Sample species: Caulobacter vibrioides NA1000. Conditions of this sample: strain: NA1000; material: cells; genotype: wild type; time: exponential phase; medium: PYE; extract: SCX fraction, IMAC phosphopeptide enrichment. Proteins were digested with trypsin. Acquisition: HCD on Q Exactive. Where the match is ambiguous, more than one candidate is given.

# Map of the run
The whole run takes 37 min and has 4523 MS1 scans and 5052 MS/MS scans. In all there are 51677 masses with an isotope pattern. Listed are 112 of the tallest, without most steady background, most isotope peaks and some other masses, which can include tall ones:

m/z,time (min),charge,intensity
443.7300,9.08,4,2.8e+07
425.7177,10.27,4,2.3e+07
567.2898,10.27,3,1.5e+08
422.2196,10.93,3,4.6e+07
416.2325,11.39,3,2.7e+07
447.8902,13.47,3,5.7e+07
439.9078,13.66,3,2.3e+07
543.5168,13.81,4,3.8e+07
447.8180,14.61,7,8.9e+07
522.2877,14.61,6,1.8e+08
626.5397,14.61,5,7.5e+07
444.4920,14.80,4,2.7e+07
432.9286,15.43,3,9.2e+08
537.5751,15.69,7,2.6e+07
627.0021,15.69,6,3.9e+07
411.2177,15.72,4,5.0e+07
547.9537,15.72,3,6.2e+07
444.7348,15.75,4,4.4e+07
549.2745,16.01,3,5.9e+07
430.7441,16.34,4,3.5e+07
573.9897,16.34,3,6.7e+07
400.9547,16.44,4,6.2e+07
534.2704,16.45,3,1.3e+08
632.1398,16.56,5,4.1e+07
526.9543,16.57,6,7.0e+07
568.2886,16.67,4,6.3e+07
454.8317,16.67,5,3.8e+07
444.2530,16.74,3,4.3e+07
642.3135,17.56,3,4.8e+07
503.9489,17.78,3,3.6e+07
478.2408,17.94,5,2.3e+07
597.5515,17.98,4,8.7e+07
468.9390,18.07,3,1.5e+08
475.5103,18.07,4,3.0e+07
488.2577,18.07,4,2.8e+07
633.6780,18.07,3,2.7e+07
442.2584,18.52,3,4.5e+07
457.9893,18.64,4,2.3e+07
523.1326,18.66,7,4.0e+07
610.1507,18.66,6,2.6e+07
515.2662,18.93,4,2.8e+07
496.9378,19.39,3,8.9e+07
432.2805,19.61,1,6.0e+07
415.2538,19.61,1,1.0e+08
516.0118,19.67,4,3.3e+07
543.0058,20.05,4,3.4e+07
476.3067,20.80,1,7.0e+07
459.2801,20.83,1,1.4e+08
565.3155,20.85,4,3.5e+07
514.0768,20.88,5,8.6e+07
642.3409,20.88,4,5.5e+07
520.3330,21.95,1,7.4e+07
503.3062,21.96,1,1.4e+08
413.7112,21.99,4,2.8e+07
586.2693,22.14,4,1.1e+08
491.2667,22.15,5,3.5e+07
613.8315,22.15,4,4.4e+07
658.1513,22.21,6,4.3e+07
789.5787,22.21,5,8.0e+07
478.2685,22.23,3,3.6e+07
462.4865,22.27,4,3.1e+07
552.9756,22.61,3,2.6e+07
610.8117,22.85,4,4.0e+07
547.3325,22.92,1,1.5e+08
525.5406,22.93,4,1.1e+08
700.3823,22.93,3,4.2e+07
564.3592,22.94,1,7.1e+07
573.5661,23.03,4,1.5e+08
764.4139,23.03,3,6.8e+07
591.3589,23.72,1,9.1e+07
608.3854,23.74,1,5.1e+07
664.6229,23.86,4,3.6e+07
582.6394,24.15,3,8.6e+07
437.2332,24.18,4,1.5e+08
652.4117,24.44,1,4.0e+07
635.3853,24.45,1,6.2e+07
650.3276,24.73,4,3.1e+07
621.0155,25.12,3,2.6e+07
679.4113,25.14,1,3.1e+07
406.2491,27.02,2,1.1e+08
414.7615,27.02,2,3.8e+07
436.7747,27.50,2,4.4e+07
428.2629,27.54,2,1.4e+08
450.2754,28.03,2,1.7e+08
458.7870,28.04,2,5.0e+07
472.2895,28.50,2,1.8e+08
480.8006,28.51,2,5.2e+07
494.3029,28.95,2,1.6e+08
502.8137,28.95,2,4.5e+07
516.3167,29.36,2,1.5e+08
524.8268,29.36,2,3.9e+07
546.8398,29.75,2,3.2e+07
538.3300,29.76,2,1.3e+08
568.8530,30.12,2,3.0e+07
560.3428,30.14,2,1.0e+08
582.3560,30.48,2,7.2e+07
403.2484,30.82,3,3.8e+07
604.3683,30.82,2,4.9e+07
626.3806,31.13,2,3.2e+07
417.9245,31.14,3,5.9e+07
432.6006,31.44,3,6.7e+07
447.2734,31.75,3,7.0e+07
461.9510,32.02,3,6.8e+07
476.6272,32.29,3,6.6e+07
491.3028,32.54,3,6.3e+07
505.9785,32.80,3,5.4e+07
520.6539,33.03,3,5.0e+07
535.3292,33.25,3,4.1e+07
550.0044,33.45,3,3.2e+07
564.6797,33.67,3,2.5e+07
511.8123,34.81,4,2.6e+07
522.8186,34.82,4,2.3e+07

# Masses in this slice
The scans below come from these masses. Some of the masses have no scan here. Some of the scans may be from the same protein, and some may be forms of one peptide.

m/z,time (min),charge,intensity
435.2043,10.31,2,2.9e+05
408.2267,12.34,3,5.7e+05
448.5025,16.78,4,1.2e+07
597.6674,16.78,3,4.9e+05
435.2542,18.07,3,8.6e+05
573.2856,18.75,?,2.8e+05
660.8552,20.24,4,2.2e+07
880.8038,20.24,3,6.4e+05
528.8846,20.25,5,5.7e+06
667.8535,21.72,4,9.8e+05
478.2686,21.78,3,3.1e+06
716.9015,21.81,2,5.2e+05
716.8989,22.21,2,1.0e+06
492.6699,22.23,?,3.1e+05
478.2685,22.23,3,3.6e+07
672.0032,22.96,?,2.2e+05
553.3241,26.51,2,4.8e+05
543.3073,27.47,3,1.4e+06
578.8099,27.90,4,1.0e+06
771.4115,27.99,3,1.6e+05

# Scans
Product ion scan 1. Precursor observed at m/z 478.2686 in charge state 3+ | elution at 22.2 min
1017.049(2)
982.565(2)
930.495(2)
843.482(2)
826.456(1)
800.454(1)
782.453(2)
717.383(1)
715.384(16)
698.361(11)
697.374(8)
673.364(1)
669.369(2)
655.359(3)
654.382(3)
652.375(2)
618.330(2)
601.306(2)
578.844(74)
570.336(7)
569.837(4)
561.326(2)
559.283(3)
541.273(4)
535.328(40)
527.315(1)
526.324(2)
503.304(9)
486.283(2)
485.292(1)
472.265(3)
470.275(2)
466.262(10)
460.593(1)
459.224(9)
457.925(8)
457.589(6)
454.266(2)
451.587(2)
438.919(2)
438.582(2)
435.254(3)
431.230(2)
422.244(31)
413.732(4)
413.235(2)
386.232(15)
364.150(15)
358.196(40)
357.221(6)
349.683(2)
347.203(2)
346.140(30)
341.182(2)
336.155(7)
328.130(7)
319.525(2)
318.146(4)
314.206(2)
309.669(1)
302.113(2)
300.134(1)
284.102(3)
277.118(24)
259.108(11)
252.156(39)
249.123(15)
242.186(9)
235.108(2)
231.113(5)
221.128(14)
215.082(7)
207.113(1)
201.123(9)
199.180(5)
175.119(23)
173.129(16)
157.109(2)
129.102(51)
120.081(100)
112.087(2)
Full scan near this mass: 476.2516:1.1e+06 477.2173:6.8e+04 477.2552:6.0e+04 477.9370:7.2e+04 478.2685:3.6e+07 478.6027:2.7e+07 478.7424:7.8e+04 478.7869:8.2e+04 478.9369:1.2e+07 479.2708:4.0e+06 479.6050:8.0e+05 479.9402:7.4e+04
What each peak is: y1 (175.119), y4 (503.304), y4(2+) (252.156), y5 (618.330), y5(2+) (309.669), y6 (715.384), y6(2+) (358.196), y7 (843.482), y7(2+) (422.244), y9(2+) (535.328), y9(3+) (357.221), y10(2+) (578.844), y10(3+) (386.232), y11(2+) (652.375), y11(3+) (435.254), b2 (277.118), b3 (364.150), b8 (930.495), y1-H2O (157.109), y4-H2O (485.292), y4-NH3 (486.283), y5-NH3 (601.306), y6-H2O (697.374), y6-NH3 (698.361), y6-NH3(2+) (349.683), y7-NH3 (826.456), y7-H2O(2+) (413.235), y7-NH3(2+) (413.732), y8-NH3(2+) (470.275), y9-H2O(2+) (526.324), y10-H2O(2+) (569.837), y10-NH3(2+) (570.336), b2-H2O (259.108), b3-H2O (346.140), b4-H2O (459.224), a2 (249.123), a3 (336.155), prec-H2O(3+) (472.265), internal-SI-CO (173.129), internal-SI (201.123), internal-FS-CO (207.113), internal-FS (235.108), internal-IK (242.186), internal-SII (314.206), internal-KPD (341.182), internal-IKPD (454.266), internal-PDATR (541.273), immonium R-NH3 (112.087), immonium F (120.081)
Candidate sequences:
#1 (fo)-TFSIIKPDATRR	90%

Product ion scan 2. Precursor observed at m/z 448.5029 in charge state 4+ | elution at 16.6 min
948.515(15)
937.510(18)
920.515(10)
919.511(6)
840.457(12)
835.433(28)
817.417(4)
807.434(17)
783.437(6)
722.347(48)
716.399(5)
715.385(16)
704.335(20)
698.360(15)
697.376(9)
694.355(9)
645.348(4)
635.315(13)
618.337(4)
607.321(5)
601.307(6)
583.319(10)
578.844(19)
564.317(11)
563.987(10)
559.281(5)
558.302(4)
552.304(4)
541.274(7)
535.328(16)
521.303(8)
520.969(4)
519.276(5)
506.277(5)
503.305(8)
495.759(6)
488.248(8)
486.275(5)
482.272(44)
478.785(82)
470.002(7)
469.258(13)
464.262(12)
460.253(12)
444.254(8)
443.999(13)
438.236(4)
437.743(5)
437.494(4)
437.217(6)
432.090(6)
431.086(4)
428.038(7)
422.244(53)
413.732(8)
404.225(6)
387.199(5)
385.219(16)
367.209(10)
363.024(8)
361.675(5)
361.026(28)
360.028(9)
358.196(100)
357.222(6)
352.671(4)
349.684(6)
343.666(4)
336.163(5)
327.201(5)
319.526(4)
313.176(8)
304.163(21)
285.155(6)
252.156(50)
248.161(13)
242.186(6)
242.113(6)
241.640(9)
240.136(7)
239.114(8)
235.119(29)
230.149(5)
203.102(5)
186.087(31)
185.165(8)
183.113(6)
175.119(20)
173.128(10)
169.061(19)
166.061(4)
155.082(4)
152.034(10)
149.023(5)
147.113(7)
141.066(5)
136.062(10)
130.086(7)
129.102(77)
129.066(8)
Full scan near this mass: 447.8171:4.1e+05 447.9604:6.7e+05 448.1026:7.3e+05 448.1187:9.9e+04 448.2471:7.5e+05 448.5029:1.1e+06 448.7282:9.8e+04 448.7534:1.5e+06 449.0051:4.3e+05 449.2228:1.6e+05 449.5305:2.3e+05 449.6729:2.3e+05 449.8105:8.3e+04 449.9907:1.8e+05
Compared with scan 1, this peptide measures about 358.20 Da heavier. Shared peaks include that scan's y4(2+), y5, y6, y6(2+), y7(2+), y9(2+), y9(3+) and y10(2+). Shifted by that mass: that scan's b2 to 635.315 (b5 here), b3 to 722.347 (b6 here).
What each peak is: y1 (175.119), y4 (503.305), y4(2+) (252.156), y5 (618.337), y6 (715.385), y6(2+) (358.196), y7(2+) (422.244), y8(2+) (478.785), y8(3+) (319.526), y9(2+) (535.328), y9(3+) (357.222), y10(2+) (578.844), y13(3+) (520.969), y14(3+) (563.987), b3 (387.199), b4 (488.248), b5 (635.315), b6 (722.347), b6(2+) (361.675), b7 (835.433), b8 (948.515), y4-NH3 (486.275), y5-NH3 (601.307), y6-H2O (697.376), y6-NH3 (698.360), y6-NH3(2+) (349.684), y7-NH3(2+) (413.732), b6-H2O (704.335), b6-H2O(2+) (352.671), b7-H2O (817.417), a2 (203.102), a4 (460.253), a5 (607.321), a6 (694.355), a7 (807.434), a8 (920.515), prec-H2O(4+) (443.999), internal-IK (242.186), internal-PDATR (541.274), y14(3+) iso1 (564.317)
Candidate sequences:
#1 TERTFSIIKPDATRR	99%

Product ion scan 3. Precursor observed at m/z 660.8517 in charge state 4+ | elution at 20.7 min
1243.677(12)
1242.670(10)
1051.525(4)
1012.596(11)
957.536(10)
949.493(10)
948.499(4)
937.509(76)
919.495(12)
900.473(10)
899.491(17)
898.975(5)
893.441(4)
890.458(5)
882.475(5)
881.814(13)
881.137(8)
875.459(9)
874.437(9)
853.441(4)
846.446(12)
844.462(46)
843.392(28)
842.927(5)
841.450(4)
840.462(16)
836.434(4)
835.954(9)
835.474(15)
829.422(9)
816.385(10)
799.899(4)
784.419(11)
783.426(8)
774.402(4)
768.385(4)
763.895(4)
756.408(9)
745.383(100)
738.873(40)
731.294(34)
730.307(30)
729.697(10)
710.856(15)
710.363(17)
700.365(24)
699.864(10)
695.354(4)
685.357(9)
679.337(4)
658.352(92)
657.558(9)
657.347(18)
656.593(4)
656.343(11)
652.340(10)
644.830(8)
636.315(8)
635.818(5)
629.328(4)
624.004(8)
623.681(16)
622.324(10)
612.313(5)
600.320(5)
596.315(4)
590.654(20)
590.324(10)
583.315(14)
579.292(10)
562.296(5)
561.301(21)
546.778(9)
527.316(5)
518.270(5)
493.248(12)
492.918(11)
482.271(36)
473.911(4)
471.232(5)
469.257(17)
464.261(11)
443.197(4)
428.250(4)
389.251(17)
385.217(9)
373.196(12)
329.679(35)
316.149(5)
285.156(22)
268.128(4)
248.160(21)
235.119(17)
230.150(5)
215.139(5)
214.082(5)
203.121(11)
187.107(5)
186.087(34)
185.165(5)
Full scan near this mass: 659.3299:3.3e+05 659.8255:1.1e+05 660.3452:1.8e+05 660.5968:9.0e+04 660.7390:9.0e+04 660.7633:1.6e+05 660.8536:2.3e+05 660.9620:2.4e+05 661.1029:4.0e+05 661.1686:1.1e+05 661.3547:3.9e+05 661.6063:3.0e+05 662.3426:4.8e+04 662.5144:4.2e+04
What each peak is: y3 (389.251), y5 (561.301), y6 (658.352), y6(2+) (329.679), y7 (745.383), y7(2+) (373.196), y8 (844.462), y9 (957.536), y12 (1242.670), y16(2+) (835.474), y17(2+) (899.491), b4 (443.197), b7 (730.307), b8 (843.392), b11(2+) (579.292), b12(2+) (635.818), b13(2+) (699.864), b17(2+) (898.975), b18(2+) (948.499), b17-NH3(2+) (890.458), prec-H2O(4+) (656.343), prec-NH3(4+) (656.593), internal-EIKG (428.250), y12 iso1 (1243.677)
Candidate sequences:
#1 RNGDASEIKGELKPSTLVSPGDTIR	99%

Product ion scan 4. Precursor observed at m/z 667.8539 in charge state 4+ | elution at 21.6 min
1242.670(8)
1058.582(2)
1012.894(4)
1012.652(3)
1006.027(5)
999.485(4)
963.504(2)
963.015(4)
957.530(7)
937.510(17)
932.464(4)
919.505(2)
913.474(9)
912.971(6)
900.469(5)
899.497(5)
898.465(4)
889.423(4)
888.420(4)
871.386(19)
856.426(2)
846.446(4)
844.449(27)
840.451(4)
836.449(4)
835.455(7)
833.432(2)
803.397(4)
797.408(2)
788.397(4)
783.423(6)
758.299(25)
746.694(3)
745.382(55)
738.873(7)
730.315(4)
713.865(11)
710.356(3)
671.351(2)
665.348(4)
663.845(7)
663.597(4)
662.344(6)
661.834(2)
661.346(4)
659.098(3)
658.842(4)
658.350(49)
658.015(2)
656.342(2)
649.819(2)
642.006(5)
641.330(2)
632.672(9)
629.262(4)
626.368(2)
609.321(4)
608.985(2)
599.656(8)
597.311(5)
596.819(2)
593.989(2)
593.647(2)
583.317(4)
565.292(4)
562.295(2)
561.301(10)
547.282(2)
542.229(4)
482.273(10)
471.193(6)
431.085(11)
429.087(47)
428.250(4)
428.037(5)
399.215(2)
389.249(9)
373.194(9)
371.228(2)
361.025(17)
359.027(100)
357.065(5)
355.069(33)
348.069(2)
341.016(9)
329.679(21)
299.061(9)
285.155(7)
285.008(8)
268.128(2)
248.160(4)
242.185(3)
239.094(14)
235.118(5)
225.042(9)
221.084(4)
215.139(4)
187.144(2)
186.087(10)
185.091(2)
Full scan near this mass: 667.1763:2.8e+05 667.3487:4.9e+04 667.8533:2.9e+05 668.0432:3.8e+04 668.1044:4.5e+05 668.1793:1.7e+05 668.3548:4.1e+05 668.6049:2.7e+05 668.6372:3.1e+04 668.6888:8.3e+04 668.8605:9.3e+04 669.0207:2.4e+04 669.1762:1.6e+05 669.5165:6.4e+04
What each peak is: y3 (389.249), y5 (561.301), y6 (658.350), y6(2+) (329.679), y7 (745.382), y7(2+) (373.194), y8 (844.449), y9 (957.530), y10 (1058.582), y12 (1242.670), y16(2+) (835.455), y17(2+) (899.497), b4 (471.193), b5 (542.229), b6 (629.262), b7 (758.299), b8 (871.386), b9 (999.485), b12(2+) (649.819), b13(2+) (713.865), b16(2+) (856.426), b17(2+) (912.971), b17(3+) (608.985), b18(3+) (642.006), b19(2+) (1006.027), y6-NH3 (641.330), prec-NH3(4+) (663.597), internal-EIK (371.228), internal-EIKG (428.250), b17(3+) iso1 (609.321), prec-NH3(4+) iso1 (663.845), b17(2+) iso1 (913.474)
Candidate sequences:
#1 (fo)-RNGDASEIKGELKPSTLVSPGDTIR	50%

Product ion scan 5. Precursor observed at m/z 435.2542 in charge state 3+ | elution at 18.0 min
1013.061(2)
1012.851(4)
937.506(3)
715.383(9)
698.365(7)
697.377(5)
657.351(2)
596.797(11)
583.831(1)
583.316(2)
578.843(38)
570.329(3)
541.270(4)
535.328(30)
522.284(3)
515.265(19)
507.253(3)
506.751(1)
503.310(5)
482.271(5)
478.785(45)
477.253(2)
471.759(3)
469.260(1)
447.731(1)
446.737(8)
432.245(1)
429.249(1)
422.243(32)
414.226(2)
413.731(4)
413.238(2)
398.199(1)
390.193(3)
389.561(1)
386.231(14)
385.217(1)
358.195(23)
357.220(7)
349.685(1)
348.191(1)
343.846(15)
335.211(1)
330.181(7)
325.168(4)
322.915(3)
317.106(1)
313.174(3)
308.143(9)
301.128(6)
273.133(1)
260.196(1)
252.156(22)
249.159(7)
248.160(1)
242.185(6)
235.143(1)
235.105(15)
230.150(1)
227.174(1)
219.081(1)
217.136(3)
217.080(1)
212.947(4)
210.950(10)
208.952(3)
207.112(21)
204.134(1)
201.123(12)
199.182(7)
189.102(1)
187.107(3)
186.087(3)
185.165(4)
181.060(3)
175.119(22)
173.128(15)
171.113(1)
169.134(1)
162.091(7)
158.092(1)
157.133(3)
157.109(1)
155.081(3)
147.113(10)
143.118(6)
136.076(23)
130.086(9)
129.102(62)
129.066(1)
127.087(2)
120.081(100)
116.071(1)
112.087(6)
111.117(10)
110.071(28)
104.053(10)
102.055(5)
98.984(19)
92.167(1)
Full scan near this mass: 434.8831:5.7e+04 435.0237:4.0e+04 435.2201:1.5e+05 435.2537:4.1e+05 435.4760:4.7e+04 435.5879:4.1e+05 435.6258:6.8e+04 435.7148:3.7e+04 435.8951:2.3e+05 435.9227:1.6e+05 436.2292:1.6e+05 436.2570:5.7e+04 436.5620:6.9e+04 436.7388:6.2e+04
Relative to scan 2, the neutral mass is about 487.24 Da lighter. Shared peaks include scan 2's y4(2+), y6, y6(2+), y7(2+), y8(2+), y9(2+), y9(3+) and y10(2+). Shifted by that mass: scan 2's b6 to 235.105 (b2 here), b7 to 348.191 (b3 here).
What each peak is: y1 (175.119), y4 (503.310), y4(2+) (252.156), y6 (715.383), y6(2+) (358.195), y7(2+) (422.243), y8(2+) (478.785), y9(2+) (535.328), y9(3+) (357.220), y10(2+) (578.843), y10(3+) (386.231), b2 (235.105), b3 (348.191), y1-H2O (157.109), y1-NH3 (158.092), y6-H2O (697.377), y6-NH3(2+) (349.685), y7-H2O(2+) (413.238), y7-NH3(2+) (413.731), y10-NH3(2+) (570.329), b3-H2O (330.181), a2 (207.112), prec-H2O(3+) (429.249), internal-SI-CO (173.128), internal-II-CO (199.182), internal-SI (201.123), internal-II (227.174), internal-IK (242.185), internal-PDATR (541.270), immonium R-NH3 (112.087), immonium F (120.081)
Candidate sequences:
#1 FSIIKPDATRR	99%

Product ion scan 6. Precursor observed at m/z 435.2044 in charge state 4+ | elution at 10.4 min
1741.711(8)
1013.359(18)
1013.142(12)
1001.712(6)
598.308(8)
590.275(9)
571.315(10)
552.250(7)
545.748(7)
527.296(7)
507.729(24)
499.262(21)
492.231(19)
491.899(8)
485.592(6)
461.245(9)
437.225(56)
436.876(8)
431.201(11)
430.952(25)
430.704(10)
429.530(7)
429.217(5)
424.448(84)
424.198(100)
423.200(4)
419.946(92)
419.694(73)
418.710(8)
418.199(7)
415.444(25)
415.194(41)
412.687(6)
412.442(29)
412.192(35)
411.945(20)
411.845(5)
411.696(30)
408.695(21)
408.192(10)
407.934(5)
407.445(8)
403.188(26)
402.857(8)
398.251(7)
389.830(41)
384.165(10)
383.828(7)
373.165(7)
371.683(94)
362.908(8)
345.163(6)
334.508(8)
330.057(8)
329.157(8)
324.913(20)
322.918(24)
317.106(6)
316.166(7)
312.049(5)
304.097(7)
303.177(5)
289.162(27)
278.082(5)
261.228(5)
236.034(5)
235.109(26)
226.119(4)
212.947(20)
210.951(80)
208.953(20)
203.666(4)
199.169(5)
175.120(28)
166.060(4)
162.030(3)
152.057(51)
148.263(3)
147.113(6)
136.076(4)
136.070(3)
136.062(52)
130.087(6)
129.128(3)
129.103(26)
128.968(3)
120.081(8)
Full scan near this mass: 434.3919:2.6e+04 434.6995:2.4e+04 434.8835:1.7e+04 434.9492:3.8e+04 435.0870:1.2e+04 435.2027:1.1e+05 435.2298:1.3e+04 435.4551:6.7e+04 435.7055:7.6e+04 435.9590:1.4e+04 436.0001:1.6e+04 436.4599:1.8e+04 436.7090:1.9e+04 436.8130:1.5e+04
What each peak is: no assignments
Candidate sequences: none found

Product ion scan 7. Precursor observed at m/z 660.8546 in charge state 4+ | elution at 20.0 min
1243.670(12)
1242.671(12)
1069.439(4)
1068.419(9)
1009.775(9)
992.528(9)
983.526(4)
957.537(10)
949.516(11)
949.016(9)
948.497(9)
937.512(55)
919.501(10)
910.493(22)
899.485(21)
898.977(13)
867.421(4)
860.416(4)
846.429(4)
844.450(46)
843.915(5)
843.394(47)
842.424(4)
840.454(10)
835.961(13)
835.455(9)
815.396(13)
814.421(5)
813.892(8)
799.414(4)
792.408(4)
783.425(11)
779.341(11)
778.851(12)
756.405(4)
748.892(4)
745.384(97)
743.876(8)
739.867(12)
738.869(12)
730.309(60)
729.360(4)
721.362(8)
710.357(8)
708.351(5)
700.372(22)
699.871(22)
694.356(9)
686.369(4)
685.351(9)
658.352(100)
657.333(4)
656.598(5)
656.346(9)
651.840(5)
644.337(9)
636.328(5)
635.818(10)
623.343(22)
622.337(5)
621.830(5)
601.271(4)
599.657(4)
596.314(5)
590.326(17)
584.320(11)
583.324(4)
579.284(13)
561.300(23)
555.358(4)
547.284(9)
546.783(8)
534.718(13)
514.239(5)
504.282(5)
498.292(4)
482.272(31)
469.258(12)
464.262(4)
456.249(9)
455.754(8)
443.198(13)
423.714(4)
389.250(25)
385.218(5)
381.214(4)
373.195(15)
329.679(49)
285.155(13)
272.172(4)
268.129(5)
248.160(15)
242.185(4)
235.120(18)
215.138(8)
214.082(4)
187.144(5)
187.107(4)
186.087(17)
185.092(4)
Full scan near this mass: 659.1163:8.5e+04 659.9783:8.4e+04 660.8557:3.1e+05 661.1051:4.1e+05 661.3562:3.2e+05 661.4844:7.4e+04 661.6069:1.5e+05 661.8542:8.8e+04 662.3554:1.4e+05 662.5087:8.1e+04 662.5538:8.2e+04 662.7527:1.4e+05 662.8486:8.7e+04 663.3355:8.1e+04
The same precursor as scan 3. The peaks in common include scan 3's y6, y6(2+), y7, y7(2+), y8, y9, y12 and y16(2+).
What each peak is: y3 (389.250), y4 (504.282), y5 (561.300), y6 (658.352), y6(2+) (329.679), y7 (745.384), y7(2+) (373.195), y8 (844.450), y9 (957.537), y12 (1242.671), y12(2+) (621.830), y16(2+) (835.455), b4 (443.198), b5 (514.239), b6 (601.271), b7 (730.309), b8 (843.394), b11(2+) (579.284), b12(2+) (635.818), b13(2+) (699.871), b16(2+) (842.424), b17(2+) (898.977), b17(3+) (599.657), b18(2+) (948.497), b19-NH3(2+) (983.526), a8 (815.396), prec-H2O(4+) (656.346), prec-NH3(4+) (656.598), internal-PS (185.092), internal-VS (187.107), internal-TL-CO (187.144), internal-TL (215.138), internal-IK (242.185), internal-PSTLV (498.292), y12(2+) iso1 (622.337), b13(2+) iso1 (700.372), y16(2+) iso1 (835.961), b17(2+) iso1 (899.485), y12 iso1 (1243.670)
Candidate sequences:
#1 RNGDASEIKGELKPSTLVSPGDTIR	99%

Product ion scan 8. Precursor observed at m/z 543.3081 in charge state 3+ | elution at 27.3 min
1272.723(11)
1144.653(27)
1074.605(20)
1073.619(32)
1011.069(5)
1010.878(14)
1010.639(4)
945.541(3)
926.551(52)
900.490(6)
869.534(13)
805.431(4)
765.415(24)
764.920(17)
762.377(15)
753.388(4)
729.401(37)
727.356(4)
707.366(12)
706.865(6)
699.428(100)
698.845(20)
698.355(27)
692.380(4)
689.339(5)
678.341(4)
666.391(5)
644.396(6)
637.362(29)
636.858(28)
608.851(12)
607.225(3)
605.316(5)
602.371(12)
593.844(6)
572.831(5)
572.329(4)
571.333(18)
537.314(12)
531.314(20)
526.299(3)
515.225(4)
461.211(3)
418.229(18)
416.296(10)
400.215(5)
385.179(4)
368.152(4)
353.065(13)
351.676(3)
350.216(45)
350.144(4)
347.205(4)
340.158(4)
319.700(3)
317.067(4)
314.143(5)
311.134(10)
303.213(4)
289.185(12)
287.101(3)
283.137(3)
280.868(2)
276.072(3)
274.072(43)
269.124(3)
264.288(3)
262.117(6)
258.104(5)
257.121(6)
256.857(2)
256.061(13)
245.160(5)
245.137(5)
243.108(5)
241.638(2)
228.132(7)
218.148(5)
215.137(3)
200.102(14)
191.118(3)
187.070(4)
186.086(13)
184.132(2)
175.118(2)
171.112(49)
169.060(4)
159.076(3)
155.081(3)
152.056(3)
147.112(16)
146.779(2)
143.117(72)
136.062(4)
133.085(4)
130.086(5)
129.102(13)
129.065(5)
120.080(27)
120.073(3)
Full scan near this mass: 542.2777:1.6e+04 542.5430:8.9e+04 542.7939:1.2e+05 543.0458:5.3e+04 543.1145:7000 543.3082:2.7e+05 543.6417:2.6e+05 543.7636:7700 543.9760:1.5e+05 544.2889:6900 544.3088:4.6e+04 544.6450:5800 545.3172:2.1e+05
What each peak is: y1 (147.112), y2 (303.213), y3 (416.296), y4 (602.371), y5 (699.428), y5(2+) (350.216), y7 (869.534), y8 (926.551), y9 (1073.619), y9(2+) (537.314), y10 (1144.653), y10(2+) (572.831), y12 (1272.723), y12(2+) (636.858), y14(2+) (729.401), y15(2+) (764.920), b2 (171.112), b3 (228.132), y1-H2O (129.102), y1-NH3 (130.086), y13-NH3(2+) (692.380), a2 (143.117), internal-AG (129.065), internal-GQ (186.086), internal-GAA (200.102), internal-GQG (243.108), internal-AGQ (257.121), internal-FGG (262.117), internal-AGQG (314.143), immonium F (120.080), y12(2+) iso1 (637.362), y15(2+) iso1 (765.415)
Candidate sequences:
#1 VAGQGAAFGGLPWLRK	99%

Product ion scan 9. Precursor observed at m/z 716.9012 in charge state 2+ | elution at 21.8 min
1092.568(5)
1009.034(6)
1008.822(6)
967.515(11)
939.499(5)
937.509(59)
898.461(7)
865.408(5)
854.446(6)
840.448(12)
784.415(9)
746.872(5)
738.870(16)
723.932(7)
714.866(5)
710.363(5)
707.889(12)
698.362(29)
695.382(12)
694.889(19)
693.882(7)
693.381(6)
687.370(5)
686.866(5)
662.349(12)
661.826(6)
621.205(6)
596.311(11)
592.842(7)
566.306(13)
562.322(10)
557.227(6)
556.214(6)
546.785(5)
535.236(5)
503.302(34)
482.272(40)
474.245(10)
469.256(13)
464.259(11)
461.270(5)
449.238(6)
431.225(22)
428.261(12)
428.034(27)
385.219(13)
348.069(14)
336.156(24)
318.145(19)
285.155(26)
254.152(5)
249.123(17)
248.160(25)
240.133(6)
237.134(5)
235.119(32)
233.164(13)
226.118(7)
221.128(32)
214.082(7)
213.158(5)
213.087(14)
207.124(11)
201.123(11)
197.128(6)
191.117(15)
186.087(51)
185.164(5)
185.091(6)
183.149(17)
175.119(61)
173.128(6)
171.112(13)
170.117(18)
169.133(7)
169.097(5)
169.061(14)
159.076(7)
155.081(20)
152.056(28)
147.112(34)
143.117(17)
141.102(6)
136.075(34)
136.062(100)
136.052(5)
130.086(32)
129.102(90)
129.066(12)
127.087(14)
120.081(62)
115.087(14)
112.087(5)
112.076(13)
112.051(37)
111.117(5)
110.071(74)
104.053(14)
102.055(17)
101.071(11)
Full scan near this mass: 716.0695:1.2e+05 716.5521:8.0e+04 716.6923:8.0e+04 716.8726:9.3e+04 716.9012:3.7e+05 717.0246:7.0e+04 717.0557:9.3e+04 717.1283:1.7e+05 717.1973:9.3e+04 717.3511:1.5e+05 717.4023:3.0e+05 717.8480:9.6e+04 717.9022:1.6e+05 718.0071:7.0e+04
What each peak is: y1 (175.119), y4 (503.302), y10(2+) (592.842), b2 (249.123), b3 (336.156), b4 (449.238), b5 (562.322), y6-NH3 (698.362), y7-NH3 (854.446), b3-H2O (318.145), b4-H2O (431.225), a2 (221.128), prec-H2O(2+) (707.889), immonium R-NH3 (112.087), immonium F (120.081)
Candidate sequences:
#1 TFSIIK(fo)PDATRR	85%

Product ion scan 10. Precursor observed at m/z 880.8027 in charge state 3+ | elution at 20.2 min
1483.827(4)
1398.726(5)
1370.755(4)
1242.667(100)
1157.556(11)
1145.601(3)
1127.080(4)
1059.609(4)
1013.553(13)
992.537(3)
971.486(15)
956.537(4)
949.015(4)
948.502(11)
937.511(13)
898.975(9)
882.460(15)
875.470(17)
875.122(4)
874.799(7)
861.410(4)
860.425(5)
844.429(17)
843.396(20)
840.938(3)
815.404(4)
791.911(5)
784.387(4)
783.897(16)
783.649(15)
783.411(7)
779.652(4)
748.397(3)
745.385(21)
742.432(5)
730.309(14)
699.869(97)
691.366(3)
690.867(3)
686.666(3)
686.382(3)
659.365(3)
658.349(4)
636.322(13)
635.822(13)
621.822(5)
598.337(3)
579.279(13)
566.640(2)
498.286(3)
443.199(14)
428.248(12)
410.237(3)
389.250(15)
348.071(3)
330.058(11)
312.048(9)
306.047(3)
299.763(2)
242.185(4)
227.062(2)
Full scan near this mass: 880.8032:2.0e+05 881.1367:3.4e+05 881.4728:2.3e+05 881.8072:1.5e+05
Same neutral mass as scan 7, in a different charge state and at about the same time. Shared peaks include that scan's b12(2+), b13(2+), b17(2+), b18(2+), y3, y6, y7 and y12.
What each peak is: y3 (389.250), y6 (658.349), y7 (745.385), y11 (1145.601), y12 (1242.667), y13 (1370.755), y14 (1483.827), y14(2+) (742.432), b4 (443.199), b7 (730.309), b8 (843.396), b9 (971.486), b11 (1157.556), b11(2+) (579.279), b12(2+) (635.822), b13 (1398.726), b13(2+) (699.869), b14(2+) (748.397), b15(2+) (791.911), b17(2+) (898.975), b18(2+) (948.502), b13-H2O(2+) (690.867), b13-NH3(2+) (691.366), a8 (815.404), prec-H2O(3+) (874.799), prec-NH3(3+) (875.122), internal-IK (242.185), internal-EIKG (428.248), b12(2+) iso1 (636.322)
Candidate sequences:
#1 RNGDASEIKGELKPSTLVSPGDTIR	99%

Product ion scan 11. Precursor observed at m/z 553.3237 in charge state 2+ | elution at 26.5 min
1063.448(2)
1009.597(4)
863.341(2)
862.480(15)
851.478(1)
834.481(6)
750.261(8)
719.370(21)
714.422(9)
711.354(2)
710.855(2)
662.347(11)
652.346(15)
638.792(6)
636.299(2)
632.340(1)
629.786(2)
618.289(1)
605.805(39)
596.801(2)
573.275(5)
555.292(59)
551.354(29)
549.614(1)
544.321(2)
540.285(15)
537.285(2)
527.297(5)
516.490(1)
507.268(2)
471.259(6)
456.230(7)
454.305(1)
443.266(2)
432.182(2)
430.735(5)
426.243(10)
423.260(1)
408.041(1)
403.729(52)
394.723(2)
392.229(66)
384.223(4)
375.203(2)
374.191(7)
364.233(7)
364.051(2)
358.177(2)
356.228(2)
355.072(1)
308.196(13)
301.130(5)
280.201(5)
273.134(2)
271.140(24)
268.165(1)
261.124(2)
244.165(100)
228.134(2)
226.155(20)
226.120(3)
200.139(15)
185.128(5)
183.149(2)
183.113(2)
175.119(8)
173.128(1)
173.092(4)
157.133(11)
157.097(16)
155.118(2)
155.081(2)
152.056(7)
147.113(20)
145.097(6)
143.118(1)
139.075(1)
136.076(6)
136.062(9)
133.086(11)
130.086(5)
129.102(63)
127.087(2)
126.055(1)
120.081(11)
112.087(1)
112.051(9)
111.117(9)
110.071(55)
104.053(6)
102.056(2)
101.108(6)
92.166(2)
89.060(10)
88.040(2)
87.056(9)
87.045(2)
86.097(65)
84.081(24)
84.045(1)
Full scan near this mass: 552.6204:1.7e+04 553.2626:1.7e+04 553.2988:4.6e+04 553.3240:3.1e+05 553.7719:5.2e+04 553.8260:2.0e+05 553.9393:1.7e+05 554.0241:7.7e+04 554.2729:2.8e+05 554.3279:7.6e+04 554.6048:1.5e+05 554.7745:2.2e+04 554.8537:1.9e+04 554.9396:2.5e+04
What each peak is: y1 (147.113), y2 (244.165), y4 (454.305), y5 (551.354), y6 (714.422), y7 (851.478), y7(2+) (426.243), b3 (392.229), b4 (555.292), b5 (652.346), b6(2+) (375.203), b7 (862.480), y1-H2O (129.102), y1-NH3 (130.086), y2-H2O (226.155), b4-H2O (537.285), a3 (364.233), a4 (527.297), a7 (834.481), prec-H2O(2+) (544.321), internal-YP (261.124), internal-HY-CO (273.134), internal-HY (301.130), internal-PPI (308.196), internal-YPP (358.177), internal-YPPI (471.259), immonium K-NH3 (84.081), immonium L/I (86.097), immonium K (101.108), immonium H (110.071), immonium Y (136.076)
Candidate sequences:
#1 (fo)-LLHYPPIPK	80%

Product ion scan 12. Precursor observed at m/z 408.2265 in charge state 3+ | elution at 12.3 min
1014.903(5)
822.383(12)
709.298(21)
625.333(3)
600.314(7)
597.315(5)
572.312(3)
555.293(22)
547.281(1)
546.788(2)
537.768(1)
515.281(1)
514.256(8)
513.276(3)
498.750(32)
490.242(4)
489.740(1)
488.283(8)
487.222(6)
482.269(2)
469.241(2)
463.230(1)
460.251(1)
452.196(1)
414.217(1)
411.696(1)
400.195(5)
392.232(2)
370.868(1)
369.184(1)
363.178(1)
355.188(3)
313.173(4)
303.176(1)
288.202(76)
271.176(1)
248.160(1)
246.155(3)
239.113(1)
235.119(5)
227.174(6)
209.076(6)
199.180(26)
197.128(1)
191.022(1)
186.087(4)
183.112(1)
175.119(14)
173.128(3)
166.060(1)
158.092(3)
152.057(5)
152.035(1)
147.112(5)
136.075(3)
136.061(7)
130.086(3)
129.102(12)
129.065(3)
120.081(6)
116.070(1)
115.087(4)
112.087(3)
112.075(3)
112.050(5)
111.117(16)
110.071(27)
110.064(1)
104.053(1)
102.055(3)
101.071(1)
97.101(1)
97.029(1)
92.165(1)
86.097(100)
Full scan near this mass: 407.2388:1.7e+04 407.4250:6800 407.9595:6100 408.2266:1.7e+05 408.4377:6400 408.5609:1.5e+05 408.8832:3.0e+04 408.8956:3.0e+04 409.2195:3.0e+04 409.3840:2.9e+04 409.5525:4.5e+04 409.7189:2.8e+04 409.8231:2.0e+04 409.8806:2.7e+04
What each peak is: y1 (175.119), y2 (288.202), y4 (460.251), y5 (597.315), y8(2+) (463.230), y9(2+) (498.750), y10(2+) (555.293), b2 (227.174), y1-NH3 (158.092), y2-NH3 (271.176), y9-H2O(2+) (489.740), y9-NH3(2+) (490.242), a2 (199.180), internal-AG-CO (101.071), internal-AG (129.065), internal-AGRD (400.195), immonium L/I (86.097), immonium H (110.071), immonium R-NH3 (112.087)
Candidate sequences:
#1 ILAGRDHGDLR	99%

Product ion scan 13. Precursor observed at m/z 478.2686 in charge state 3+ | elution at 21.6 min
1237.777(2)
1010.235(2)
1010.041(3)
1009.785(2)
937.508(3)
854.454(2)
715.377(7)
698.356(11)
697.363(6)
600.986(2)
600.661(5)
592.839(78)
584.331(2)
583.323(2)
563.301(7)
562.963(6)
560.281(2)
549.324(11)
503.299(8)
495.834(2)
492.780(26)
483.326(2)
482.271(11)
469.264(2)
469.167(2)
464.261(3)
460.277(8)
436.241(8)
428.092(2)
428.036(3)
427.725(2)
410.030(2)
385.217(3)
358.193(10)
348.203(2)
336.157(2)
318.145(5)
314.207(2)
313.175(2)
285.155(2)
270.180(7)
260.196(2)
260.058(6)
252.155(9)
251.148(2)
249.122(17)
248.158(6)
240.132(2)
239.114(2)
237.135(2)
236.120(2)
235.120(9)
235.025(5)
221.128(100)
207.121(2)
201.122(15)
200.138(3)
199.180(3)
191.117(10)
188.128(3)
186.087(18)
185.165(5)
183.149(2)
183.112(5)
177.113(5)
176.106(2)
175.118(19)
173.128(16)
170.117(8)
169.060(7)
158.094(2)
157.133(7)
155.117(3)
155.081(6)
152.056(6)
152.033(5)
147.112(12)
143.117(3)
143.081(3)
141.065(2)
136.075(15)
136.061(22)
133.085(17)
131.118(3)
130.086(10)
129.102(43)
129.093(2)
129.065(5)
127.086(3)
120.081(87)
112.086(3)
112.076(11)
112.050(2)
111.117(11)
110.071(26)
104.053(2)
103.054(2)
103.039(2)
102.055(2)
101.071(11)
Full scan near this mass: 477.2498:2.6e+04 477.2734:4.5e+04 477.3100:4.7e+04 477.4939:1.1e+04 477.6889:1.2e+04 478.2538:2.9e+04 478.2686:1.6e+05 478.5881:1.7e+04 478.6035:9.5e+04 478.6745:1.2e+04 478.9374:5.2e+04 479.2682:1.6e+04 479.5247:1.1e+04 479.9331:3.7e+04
The same precursor as scan 1. A modification may sit on another residue here, which would move the fragments between the two sites. The peaks in common include that scan's y1, y4, y4(2+), y6 and y6(2+).
What each peak is: y1 (175.118), y4 (503.299), y4(2+) (252.155), y6 (715.377), y6(2+) (358.193), y7(2+) (436.241), y8(2+) (492.780), y9(2+) (549.324), y10(2+) (592.839), b2 (249.122), b3 (336.157), y1-NH3 (158.094), y6-H2O (697.363), y6-NH3 (698.356), y7-NH3 (854.454), y7-NH3(2+) (427.725), y10-NH3(2+) (584.331), b3-H2O (318.145), a2 (221.128), internal-SI-CO (173.128), internal-SI-H2O (183.112), internal-SI (201.122), internal-IK(fo) (270.180), internal-SII (314.207), immonium R-NH3 (112.086), immonium F (120.081)
Candidate sequences:
#1 TFSIIK(fo)PDATRR	90%

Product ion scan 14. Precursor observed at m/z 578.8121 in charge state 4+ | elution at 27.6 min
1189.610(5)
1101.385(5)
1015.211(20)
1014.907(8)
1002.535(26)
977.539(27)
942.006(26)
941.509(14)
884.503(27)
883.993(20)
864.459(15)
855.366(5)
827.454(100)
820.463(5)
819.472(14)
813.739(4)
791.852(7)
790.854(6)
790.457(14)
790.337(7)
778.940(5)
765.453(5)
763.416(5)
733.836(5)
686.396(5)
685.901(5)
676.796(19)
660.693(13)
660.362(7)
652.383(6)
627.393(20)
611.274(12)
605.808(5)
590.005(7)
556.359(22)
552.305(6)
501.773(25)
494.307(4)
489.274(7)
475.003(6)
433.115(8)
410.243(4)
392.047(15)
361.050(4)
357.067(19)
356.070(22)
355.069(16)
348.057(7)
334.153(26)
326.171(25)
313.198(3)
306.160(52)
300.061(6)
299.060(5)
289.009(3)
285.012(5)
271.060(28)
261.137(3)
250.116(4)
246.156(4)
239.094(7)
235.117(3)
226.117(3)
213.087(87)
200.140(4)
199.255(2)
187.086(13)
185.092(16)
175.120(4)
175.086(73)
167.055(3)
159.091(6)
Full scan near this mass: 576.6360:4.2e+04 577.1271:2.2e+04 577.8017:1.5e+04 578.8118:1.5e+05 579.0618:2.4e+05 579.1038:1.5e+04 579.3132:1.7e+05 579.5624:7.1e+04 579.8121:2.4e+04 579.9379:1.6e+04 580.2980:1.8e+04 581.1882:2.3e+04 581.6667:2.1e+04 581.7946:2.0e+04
What each peak is: y5 (556.359), y6 (627.393), y7 (790.457), y9 (1002.535), y9(2+) (501.773), y12(2+) (685.901), y14(2+) (778.940), y15(2+) (827.454), y16(2+) (883.993), y17(2+) (941.509), y18(3+) (660.362), b2 (334.153), a2 (306.160), internal-GVR (313.198), internal-PDL (326.171), immonium W (159.091), y18(3+) iso1 (660.693), y12(2+) iso1 (686.396), y17(2+) iso1 (942.006)
Candidate sequences:
#1 FWPDLPADRLVPDYAGVRPK	99%

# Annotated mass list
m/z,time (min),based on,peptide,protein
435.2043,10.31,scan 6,no label,-
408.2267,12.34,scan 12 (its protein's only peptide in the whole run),ILAGRDHGDLR,Uroporphyrinogen-III synthase (A0A0H3C5V8) (rests on one peptide)
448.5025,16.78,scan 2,TERTFSIIKPDATRR,ndk
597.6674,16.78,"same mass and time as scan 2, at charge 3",TERTFSIIKPDATRR,ndk
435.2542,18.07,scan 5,FSIIKPDATRR,ndk
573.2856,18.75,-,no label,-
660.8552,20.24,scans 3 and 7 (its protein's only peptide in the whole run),RNGDASEIKGELKPSTLVSPGDTIR,Polysaccharide export protein (A0A0H3C4L8) (rests on one peptide)
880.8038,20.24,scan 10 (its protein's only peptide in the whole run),RNGDASEIKGELKPSTLVSPGDTIR,Polysaccharide export protein (A0A0H3C4L8) (rests on one peptide)
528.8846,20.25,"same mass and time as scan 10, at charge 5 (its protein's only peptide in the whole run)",RNGDASEIKGELKPSTLVSPGDTIR,Polysaccharide export protein (A0A0H3C4L8) (rests on one peptide)
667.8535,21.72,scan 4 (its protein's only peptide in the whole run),(fo)-RNGDASEIKGELKPSTLVSPGDTIR (only a guess),"Polysaccharide export protein (A0A0H3C4L8), if the peptide is right (rests on one peptide)"
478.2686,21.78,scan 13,TFSIIK(fo)PDATRR,ndk
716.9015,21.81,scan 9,TFSIIK(fo)PDATRR,ndk
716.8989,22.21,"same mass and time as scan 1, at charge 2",(fo)-TFSIIKPDATRR,ndk
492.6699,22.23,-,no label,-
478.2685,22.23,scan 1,(fo)-TFSIIKPDATRR,ndk
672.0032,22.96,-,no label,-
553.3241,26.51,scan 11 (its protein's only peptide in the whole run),(fo)-LLHYPPIPK (uncertain),"2-oxoglutarate-dependent ethylene/succinate-forming enzyme (A0A0H3C4P2), if the peptide is right (rests on one peptide)"
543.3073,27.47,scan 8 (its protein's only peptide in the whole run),VAGQGAAFGGLPWLRK,Tas protein (A0A0H3CEA3) (rests on one peptide)
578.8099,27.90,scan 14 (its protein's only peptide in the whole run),FWPDLPADRLVPDYAGVRPK,Aminobutyraldehyde dehydrogenase (A0A0H3CB81) (rests on one peptide)
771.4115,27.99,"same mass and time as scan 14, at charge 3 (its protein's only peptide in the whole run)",FWPDLPADRLVPDYAGVRPK,Aminobutyraldehyde dehydrogenase (A0A0H3CB81) (rests on one peptide)

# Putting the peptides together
- Scans 1, 2, 5, 9 and 13: 3 peptides of Nucleoside diphosphate kinase (ndk, B8GW43). These scans cover residues 2-16 of its 139 residues.